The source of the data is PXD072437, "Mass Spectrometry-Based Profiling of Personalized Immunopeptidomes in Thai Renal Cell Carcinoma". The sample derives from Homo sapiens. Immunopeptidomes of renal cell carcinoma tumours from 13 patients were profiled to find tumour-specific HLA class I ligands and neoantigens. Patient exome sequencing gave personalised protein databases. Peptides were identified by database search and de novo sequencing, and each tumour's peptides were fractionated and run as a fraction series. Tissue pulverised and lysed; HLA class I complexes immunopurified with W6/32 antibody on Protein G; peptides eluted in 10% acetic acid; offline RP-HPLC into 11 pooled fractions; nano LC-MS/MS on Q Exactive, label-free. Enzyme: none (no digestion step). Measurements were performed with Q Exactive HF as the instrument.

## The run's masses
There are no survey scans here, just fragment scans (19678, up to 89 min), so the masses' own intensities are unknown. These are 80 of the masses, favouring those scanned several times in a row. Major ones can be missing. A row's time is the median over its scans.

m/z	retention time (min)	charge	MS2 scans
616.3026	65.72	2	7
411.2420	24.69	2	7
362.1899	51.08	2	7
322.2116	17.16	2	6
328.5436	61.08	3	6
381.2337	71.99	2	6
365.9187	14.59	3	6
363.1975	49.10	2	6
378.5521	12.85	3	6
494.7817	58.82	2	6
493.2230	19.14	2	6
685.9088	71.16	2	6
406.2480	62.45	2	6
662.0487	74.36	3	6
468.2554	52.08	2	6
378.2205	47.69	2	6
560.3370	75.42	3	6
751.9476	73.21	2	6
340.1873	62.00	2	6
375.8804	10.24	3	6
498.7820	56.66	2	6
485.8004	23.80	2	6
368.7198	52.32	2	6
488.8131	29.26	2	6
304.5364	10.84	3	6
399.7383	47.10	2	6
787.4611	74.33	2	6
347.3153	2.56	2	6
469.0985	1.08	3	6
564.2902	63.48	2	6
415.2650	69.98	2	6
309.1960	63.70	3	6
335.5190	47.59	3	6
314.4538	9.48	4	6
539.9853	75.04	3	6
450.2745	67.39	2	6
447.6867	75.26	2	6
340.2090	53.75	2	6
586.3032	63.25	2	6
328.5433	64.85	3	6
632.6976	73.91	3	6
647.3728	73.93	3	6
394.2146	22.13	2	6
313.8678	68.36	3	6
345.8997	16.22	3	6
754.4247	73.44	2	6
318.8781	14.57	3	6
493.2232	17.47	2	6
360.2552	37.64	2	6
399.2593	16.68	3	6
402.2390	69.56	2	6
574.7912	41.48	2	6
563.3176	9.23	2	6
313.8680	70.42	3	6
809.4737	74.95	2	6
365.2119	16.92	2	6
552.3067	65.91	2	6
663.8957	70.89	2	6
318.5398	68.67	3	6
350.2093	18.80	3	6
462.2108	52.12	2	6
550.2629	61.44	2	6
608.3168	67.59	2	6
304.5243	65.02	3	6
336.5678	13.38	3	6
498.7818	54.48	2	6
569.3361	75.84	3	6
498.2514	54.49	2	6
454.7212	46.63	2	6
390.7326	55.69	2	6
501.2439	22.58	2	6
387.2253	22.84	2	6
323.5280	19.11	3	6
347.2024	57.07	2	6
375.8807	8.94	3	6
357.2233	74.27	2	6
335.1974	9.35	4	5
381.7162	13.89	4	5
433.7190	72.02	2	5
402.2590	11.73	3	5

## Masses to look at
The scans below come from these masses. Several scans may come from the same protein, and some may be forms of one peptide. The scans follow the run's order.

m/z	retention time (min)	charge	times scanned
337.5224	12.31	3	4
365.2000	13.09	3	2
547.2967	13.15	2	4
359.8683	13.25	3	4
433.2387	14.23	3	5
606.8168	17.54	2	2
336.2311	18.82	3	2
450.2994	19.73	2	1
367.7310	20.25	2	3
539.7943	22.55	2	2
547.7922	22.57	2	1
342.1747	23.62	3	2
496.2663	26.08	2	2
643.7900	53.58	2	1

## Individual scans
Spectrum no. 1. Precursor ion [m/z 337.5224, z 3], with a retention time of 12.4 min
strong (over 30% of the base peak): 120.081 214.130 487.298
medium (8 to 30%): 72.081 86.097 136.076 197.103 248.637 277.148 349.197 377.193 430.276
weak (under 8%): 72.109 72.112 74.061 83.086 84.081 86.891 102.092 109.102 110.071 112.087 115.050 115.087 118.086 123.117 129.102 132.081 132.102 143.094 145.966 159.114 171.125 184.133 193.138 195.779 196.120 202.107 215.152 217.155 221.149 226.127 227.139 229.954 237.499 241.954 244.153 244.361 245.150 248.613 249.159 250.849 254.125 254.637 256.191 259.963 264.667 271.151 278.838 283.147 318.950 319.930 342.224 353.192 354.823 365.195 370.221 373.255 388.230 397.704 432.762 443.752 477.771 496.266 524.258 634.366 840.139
Best hit: GRYFGGRVV
Match confidence: secure
Fragment annotation:
118.086 y1 +V
217.155 y2 +V
373.255 y3 +R
430.276 y4 +G
487.298 y5 +G
244.153 y5^2
634.366 y6 +F
214.130 b2 +GR
377.193 b3 +Y
524.258 b4 +F
397.704 b7^2 +GGR
196.120 b2-H2O
197.103 b2-NH3
349.197 a3
496.266 a4
115.050 internal-GG
271.151 internal-GGR
370.221 internal-GGRV
72.081 immonium V
112.087 immonium R-NH3
120.081 immonium F
136.076 immonium Y

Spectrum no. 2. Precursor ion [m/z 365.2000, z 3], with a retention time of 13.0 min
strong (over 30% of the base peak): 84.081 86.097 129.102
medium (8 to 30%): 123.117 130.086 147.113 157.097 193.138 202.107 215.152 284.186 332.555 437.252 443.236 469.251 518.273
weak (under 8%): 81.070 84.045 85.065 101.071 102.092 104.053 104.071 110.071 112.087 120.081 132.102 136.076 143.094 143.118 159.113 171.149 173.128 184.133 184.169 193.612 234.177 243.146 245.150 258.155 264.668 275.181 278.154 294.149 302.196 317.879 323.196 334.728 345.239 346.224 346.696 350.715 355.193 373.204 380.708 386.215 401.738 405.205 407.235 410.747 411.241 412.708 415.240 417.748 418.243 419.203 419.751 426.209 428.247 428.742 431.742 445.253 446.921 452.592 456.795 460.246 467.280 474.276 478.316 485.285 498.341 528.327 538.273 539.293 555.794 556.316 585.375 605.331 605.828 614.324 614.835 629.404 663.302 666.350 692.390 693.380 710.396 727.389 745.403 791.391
Best hit: RTQGLMIM(ox)K
Match confidence: probable
Runners-up: RTQGLM(ox)IMK, outside chance
Fragment annotation for the leading candidate:
147.113 y1 +K
294.149 y2 +M(ox)
407.235 y3 +I
538.273 y4 +M
469.251 y8^2
258.155 b2 +RT
386.215 b3 +Q
193.612 b3^2
443.236 b4 +G
556.316 b5 +L
129.102 y1-H2O
130.086 y1-NH3
474.276 y4-CH4SO
460.246 y8-H2O^2
426.209 b4-NH3
539.293 b5-NH3
415.240 a4
528.327 a5
84.045 immonium Q-NH3
84.081 immonium K-NH3
86.097 immonium L/I
101.071 immonium Q
104.053 immonium M
112.087 immonium R-NH3

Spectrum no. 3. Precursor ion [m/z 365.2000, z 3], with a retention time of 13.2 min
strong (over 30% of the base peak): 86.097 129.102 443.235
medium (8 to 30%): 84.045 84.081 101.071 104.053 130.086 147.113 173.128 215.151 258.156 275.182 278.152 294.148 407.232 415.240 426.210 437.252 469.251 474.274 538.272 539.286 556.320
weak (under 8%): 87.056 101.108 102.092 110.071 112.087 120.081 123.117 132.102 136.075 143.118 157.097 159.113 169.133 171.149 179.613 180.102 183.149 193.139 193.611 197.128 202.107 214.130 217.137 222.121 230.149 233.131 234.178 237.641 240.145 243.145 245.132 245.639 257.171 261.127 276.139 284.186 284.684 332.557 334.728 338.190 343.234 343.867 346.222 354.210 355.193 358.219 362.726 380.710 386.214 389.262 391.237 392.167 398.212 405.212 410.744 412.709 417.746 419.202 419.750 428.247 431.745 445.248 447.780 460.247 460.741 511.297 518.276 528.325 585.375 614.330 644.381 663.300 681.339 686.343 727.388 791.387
The same precursor as scan 2 and at about the same time. Shared peaks include scan 2's b3, b3^2, b4, b5, y1, y2, y3 and y4.
Best hit: RTQGLMIM(ox)K
Match confidence: probable
Runners-up: RTQGLM(ox)IMK, outside chance
Fragment annotation for the leading candidate:
147.113 y1 +K
294.148 y2 +M(ox)
407.232 y3 +I
538.272 y4 +M
258.156 b2 +RT
386.214 b3 +Q
193.611 b3^2
443.235 b4 +G
222.121 b4^2
556.320 b5 +L
129.102 y1-H2O
130.086 y1-NH3
230.149 y2-CH4SO
276.139 y2-H2O
343.234 y3-CH4SO
474.274 y4-CH4SO
261.127 y4-NH3^2
644.381 y6-CH4SO
240.145 b2-H2O
426.210 b4-NH3
358.219 a3
415.240 a4
528.325 a5
343.867 parent-CH4SO^3
217.137 internal-LM-CO
245.132 internal-LM
392.167 internal-MIM(ox)
84.045 immonium Q-NH3
84.081 immonium K-NH3
86.097 immonium L/I
101.071 immonium Q
101.108 immonium K
104.053 immonium M
112.087 immonium R-NH3

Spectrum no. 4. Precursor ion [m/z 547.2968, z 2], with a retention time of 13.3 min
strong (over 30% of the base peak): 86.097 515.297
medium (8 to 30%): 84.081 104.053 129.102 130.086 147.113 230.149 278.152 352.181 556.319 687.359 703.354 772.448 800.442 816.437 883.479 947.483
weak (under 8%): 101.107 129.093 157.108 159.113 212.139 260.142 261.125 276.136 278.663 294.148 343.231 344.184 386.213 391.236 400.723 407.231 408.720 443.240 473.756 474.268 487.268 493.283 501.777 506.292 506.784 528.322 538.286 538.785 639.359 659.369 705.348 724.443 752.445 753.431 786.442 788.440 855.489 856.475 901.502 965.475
Same neutral mass as scan 2, at another charge and at about the same time. A modification may sit on another residue here, which would move the fragments between the two sites. Shared peaks include that scan's b3, b5 and y1.
Best hit: RTQGLM(ox)IMK
Match confidence: probable
Runners-up: RTQGLMIM(ox)K, outside chance
Fragment annotation for the leading candidate:
147.113 y1 +K
278.152 y2 +M
391.236 y3 +I
386.213 b3 +RTQ
556.319 b5 +GL
278.663 b5^2
703.354 b6 +M(ox)
352.181 b6^2
816.437 b7 +I
408.720 b7^2
947.483 b8 +M
129.102 y1-H2O
130.086 y1-NH3
260.142 y2-H2O
261.125 y2-NH3
639.359 b6-CH4SO
752.445 b7-CH4SO
883.479 b8-CH4SO
528.322 a5
788.440 a7
515.297 parent-CH4SO^2
538.286 parent-H2O^2
538.785 parent-NH3^2
84.081 immonium K-NH3
86.097 immonium L/I
101.107 immonium K
104.053 immonium M

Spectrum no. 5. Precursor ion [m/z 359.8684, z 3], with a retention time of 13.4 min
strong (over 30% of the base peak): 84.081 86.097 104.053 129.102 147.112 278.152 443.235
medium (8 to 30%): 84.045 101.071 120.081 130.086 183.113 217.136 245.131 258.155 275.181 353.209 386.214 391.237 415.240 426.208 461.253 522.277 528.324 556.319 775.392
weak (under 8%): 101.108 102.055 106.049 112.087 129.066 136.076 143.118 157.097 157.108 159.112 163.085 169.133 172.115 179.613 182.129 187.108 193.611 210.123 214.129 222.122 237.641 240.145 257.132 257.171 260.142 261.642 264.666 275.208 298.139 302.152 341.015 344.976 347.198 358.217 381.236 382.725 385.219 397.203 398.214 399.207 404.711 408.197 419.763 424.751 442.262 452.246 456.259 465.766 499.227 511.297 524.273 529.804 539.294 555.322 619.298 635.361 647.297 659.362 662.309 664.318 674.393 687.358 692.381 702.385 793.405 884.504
Against scan 2, this peptide measures about 15.99 Da lighter. Recurring here: scan 2's b2, b3, b3^2, b4, b5 and y1. Shifted by that mass: scan 2's y2 to 278.152, y3 to 391.237, y4 to 522.277.
Best hit: RTQGLMIMK
Match confidence: secure
Fragment annotation:
147.112 y1 +K
278.152 y2 +M
391.237 y3 +I
522.277 y4 +M
261.642 y4^2
635.361 y5 +L
692.381 y6 +G
258.155 b2 +RT
386.214 b3 +Q
193.611 b3^2
443.235 b4 +G
222.122 b4^2
556.319 b5 +L
687.358 b6 +M
129.102 y1-H2O
130.086 y1-NH3
260.142 y2-H2O
452.246 y8-H2O^2
240.145 b2-H2O
426.208 b4-NH3
539.294 b5-NH3
358.217 a3
415.240 a4
528.324 a5
659.362 a6
217.136 internal-LM-CO
245.131 internal-LM
302.152 internal-GLM
84.045 immonium Q-NH3
84.081 immonium K-NH3
86.097 immonium L/I
101.071 immonium Q
101.108 immonium K
104.053 immonium M
112.087 immonium R-NH3

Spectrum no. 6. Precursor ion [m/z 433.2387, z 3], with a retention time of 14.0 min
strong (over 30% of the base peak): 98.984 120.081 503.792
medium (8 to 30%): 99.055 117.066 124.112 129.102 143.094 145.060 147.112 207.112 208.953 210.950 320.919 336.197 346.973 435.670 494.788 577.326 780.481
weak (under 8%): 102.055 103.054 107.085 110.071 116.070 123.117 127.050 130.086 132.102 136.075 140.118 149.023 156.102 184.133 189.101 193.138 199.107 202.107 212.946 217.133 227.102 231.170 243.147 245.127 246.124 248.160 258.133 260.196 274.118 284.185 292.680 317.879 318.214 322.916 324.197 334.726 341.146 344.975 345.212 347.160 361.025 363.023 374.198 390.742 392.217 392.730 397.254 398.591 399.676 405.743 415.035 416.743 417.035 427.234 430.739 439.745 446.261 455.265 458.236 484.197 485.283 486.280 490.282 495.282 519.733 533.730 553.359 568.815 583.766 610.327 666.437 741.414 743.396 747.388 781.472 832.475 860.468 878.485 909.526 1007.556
Best hit: GSFPENLRHLK
Match confidence: secure
Fragment annotation:
147.112 y1 +K
260.196 y2 +L
397.254 y3 +H
553.359 y4 +R
666.437 y5 +L
780.481 y6 +N
390.742 y6^2
909.526 y7 +E
455.265 y7^2
503.792 y8^2 +P
336.197 y8^3
577.326 y9^2 +F
145.060 b2 +GS
129.102 y1-H2O
130.086 y1-NH3
446.261 y7-H2O^2
494.788 y8-H2O^2
495.282 y8-NH3^2
568.815 y9-NH3^2
127.050 b2-H2O
274.118 b3-H2O
117.066 a2
427.234 parent-H2O^3
199.107 internal-PE-CO
217.133 internal-FP-CO
227.102 internal-PE
245.127 internal-FP
341.146 internal-PEN
610.327 internal-PENLR
747.388 internal-PENLRH
102.055 immonium E
110.071 immonium H
120.081 immonium F

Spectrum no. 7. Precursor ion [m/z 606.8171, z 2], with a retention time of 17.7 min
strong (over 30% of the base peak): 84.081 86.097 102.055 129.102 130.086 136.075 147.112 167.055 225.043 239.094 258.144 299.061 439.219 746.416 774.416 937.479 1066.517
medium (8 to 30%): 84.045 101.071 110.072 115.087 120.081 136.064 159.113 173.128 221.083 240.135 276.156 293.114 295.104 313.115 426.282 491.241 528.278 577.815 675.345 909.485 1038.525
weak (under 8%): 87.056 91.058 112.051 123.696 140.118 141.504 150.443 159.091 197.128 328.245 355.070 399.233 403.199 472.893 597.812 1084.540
Best hit: RIEEFVYEK
Match confidence: secure
Fragment annotation:
147.112 y1 +K
276.156 y2 +E
439.219 y3 +Y
399.233 b3 +RIE
528.278 b4 +E
675.345 b5 +F
774.416 b6 +V
937.479 b7 +Y
1066.517 b8 +E
129.102 y1-H2O
130.086 y1-NH3
258.144 y2-H2O
1038.525 y8-H2O
746.416 a6
909.485 a7
597.812 parent-H2O^2
293.114 internal-YE
84.045 immonium E-H2O
84.081 immonium K-NH3
86.097 immonium L/I
102.055 immonium E
120.081 immonium F
136.075 immonium Y

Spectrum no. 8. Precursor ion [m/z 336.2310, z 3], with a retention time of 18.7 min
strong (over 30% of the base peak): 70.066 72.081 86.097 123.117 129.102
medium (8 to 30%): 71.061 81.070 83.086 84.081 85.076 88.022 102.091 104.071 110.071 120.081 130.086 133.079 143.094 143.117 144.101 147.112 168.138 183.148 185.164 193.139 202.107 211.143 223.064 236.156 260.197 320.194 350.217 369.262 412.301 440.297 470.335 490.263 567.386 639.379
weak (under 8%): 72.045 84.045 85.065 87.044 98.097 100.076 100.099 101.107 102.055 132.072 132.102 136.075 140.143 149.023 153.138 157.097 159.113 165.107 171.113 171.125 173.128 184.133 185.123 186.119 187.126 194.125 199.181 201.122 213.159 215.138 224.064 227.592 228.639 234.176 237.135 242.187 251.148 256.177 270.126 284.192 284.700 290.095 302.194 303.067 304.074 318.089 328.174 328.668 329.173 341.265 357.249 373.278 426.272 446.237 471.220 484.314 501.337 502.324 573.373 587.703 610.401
Best hit: RVIAPPLIK
Match confidence: secure
Fragment annotation:
147.112 y1 +K
260.197 y2 +I
373.278 y3 +L
470.335 y4 +P
567.386 y5 +P
284.192 y5^2
256.177 b2 +RV
369.262 b3 +I
440.297 b4 +A
129.102 y1-H2O
130.086 y1-NH3
242.187 y2-H2O
120.081 b2-NH3^2
341.265 a3
412.301 a4
70.066 immonium P
72.081 immonium V
84.081 immonium K-NH3
86.097 immonium L/I
101.107 immonium K

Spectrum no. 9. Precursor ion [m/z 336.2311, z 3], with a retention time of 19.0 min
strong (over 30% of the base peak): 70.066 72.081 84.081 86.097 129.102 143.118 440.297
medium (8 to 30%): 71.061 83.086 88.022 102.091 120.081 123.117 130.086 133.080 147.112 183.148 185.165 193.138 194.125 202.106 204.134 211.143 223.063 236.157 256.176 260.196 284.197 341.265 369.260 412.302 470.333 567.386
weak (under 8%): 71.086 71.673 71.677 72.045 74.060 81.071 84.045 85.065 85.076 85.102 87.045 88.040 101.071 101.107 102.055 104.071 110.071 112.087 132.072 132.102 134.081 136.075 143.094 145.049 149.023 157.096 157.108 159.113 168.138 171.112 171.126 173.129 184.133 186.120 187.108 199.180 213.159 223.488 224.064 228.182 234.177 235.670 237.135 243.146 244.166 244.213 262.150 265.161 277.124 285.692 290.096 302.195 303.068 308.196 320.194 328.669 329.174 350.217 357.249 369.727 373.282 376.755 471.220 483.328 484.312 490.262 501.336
Same precursor as scan 8 and at about the same time. Shared peaks include scan 8's b3, b4, y1, y2, y3, y4, y5 and y5^2.
Best hit: RVIAPPLIK
Match confidence: secure
Fragment annotation:
147.112 y1 +K
74.060 y1^2
260.196 y2 +I
373.282 y3 +L
470.333 y4 +P
235.670 y4^2
567.386 y5 +P
284.197 y5^2
256.176 b2 +RV
369.260 b3 +I
440.297 b4 +A
129.102 y1-H2O
130.086 y1-NH3
120.081 b2-NH3^2
228.182 a2
341.265 a3
412.302 a4
183.148 internal-PL-CO
185.165 internal-VI-CO
211.143 internal-PL
213.159 internal-VI
308.196 internal-PPL
70.066 immonium P
72.081 immonium V
84.081 immonium K-NH3
86.097 immonium L/I
101.107 immonium K
112.087 immonium R-NH3

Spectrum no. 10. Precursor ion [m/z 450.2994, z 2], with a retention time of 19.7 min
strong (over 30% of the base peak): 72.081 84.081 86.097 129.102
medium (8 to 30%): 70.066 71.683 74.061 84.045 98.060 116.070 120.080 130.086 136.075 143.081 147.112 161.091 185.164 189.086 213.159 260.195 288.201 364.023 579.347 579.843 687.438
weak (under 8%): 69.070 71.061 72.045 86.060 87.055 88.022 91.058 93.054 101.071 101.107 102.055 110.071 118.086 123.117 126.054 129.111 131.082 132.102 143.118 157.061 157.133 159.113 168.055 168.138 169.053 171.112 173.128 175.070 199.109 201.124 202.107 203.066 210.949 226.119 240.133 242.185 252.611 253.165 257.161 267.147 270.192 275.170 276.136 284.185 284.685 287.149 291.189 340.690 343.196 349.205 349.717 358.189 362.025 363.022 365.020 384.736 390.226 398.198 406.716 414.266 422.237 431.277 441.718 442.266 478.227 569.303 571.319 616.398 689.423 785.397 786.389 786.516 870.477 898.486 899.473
Best hit: IVAGTIVVK
Match confidence: probable
Fragment annotation:
147.112 y1 +K
616.398 y6
687.438 y7 +A
786.516 y8 +V
213.159 b2 +IV
442.266 b5 +AGT
129.102 y1-H2O
130.086 y1-NH3
185.164 a2
343.196 internal-AGTI
72.081 immonium V
74.061 immonium T
84.081 immonium K-NH3
86.097 immonium L/I
101.107 immonium K

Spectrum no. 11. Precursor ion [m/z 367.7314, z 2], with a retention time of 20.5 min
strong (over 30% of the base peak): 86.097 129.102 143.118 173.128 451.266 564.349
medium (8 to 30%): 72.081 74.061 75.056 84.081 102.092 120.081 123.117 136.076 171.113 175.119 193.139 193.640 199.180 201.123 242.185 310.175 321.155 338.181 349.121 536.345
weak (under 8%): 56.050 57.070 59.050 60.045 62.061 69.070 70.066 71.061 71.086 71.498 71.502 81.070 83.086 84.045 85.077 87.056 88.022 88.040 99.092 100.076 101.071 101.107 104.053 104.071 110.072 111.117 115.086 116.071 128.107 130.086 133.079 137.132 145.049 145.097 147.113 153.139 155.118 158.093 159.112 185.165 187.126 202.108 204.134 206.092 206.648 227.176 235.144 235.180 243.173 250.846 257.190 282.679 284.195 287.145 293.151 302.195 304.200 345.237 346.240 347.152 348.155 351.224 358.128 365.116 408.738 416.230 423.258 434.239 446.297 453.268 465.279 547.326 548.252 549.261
Best hit: unknown

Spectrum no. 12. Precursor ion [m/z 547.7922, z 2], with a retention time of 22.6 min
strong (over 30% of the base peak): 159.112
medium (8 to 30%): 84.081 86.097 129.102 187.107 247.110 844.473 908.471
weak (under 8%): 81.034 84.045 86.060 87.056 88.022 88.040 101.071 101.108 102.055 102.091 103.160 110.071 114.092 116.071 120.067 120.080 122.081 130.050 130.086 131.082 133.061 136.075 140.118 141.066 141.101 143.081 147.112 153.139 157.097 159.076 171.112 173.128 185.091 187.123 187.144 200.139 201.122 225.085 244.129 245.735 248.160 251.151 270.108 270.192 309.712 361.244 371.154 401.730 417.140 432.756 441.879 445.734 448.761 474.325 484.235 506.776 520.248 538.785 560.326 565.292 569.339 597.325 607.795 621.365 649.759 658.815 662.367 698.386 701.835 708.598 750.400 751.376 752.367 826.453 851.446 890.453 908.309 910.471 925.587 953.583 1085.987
Best hit: SVGTEM(ox)IITK
Match confidence: secure
Fragment annotation:
147.112 y1 +K
248.160 y2 +T
361.244 y3 +I
474.325 y4 +I
621.365 y5 +M(ox)
750.400 y6 +E
851.446 y7 +T
908.471 y8 +G
187.107 b2 +SV
244.129 b3 +G
129.102 y1-H2O
130.086 y1-NH3
844.473 y8-CH4SO
890.453 y8-H2O
445.734 y8-H2O^2
159.112 a2
538.785 parent-H2O^2
131.082 internal-GT-CO
141.066 internal-GT-H2O
157.097 internal-VG
159.076 internal-GT
84.045 immonium E-H2O
84.081 immonium K-NH3
86.097 immonium L/I
101.108 immonium K
102.055 immonium E

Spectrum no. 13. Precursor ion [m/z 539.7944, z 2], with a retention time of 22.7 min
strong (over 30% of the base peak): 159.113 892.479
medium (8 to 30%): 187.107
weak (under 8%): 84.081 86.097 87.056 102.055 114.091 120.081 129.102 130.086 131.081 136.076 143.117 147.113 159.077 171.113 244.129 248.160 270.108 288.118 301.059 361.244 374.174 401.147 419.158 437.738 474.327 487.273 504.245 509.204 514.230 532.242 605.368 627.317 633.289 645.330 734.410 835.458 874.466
Compared with scan 12, this peptide measures about 16.00 Da lighter. Recurring here: that scan's b2, b3, y1, y2, y3 and y4. Shifted by that mass: scan 12's y5 to 605.368, y6 to 734.410, y7 to 835.458, y8 to 892.479.
Best hit: SVGTEMIITK
Match confidence: secure
Fragment annotation:
147.113 y1 +K
248.160 y2 +T
361.244 y3 +I
474.327 y4 +I
605.368 y5 +M
734.410 y6 +E
835.458 y7 +T
892.479 y8 +G
187.107 b2 +SV
244.129 b3 +G
129.102 y1-H2O
130.086 y1-NH3
874.466 y8-H2O
437.738 y8-H2O^2
487.273 y9-H2O^2
159.113 a2
131.081 internal-GT-CO
159.077 internal-GT
270.108 internal-GTE-H2O
288.118 internal-GTE
374.174 internal-EMI
419.158 internal-GTEM
84.081 immonium K-NH3
86.097 immonium L/I
102.055 immonium E

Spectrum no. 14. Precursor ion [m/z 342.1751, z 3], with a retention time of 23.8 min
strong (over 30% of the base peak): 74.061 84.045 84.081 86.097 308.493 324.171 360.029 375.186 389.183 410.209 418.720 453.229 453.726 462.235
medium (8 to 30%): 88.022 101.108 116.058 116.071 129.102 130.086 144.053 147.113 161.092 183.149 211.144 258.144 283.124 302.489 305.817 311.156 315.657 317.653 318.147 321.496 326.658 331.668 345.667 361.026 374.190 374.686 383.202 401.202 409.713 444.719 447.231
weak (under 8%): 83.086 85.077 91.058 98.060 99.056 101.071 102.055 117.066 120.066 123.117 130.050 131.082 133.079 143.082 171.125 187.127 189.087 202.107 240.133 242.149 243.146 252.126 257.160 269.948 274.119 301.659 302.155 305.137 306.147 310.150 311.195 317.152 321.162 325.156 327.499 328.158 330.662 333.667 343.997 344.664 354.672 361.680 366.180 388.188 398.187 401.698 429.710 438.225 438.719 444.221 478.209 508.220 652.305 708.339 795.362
Best hit: AAFFNTPEK
Match confidence: favoured
Fragment annotation:
147.113 y1 +K
74.061 y1^2
143.082 b2 +AA
652.305 b6
129.102 y1-H2O
130.086 y1-NH3
258.144 y2-H2O
84.045 immonium E-H2O
84.081 immonium K-NH3
101.108 immonium K
102.055 immonium E

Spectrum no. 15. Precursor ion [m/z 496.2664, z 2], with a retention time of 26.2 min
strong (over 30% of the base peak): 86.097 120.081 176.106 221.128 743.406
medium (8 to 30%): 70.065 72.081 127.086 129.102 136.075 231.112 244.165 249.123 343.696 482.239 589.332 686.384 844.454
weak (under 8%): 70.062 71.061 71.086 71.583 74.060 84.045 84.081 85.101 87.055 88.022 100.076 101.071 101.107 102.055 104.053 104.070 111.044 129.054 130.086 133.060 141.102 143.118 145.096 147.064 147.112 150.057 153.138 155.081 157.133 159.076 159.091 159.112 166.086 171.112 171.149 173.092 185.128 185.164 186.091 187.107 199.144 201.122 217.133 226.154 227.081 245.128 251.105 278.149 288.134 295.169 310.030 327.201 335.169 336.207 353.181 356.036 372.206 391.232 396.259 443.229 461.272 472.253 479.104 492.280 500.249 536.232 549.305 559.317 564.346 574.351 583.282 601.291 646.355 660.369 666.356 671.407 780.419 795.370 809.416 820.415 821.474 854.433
Best hit: FTGPPTFPK
Match confidence: secure
Fragment annotation:
147.112 y1 +K
244.165 y2 +P
391.232 y3 +F
492.280 y4 +T
589.332 y5 +P
295.169 y5^2
686.384 y6 +P
343.696 y6^2
743.406 y7 +G
372.206 y7^2
844.454 y8 +T
249.123 b2 +FT
500.249 b5 +GPP
601.291 b6 +T
129.102 y1-H2O
130.086 y1-NH3
226.154 y2-H2O
231.112 b2-H2O
288.134 b3-H2O
482.239 b5-H2O
583.282 b6-H2O
221.128 a2
278.149 a3
472.253 a5
127.086 internal-GP-CO
155.081 internal-GP
159.076 internal-TG
217.133 internal-FP-CO
245.128 internal-FP
353.181 internal-TGPP
443.229 internal-PPTF
70.065 immonium P
74.060 immonium T
84.081 immonium K-NH3
101.107 immonium K
120.081 immonium F

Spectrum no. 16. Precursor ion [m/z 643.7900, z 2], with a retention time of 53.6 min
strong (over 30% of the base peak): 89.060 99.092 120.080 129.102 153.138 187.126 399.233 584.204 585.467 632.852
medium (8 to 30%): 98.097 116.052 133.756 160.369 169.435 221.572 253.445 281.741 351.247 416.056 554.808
Best hit: none found

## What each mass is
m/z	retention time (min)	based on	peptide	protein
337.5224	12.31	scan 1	GRYFGGRVV	RBM17
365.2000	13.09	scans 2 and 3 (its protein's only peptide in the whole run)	RTQGLMIM(ox)K (site uncertain)	RIPK1 (rests on one peptide)
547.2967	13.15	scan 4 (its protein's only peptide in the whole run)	RTQGLM(ox)IMK (site uncertain)	RIPK1 (rests on one peptide)
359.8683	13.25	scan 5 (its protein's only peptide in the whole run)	RTQGLMIMK	RIPK1 (rests on one peptide)
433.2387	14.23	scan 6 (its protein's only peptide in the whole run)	GSFPENLRHLK	CD74 (rests on one peptide)
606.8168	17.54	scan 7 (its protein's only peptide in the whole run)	RIEEFVYEK	SH3GLB1 (rests on one peptide)
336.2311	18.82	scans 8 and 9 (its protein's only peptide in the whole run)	RVIAPPLIK	LRRC20 (rests on one peptide)
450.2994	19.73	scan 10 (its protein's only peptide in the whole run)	IVAGTIVVK	FAM8A1 (rests on one peptide)
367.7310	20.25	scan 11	unassigned	-
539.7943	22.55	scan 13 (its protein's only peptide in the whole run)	SVGTEMIITK	TBX6 (rests on one peptide)
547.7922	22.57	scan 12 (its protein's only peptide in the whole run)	SVGTEM(ox)IITK	TBX6 (rests on one peptide)
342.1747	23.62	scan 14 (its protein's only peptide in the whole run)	AAFFNTPEK (uncertain)	CLCN7, if the peptide is right (rests on one peptide)
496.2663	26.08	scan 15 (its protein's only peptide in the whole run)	FTGPPTFPK	MAP7D2 (rests on one peptide)
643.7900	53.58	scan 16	unassigned	-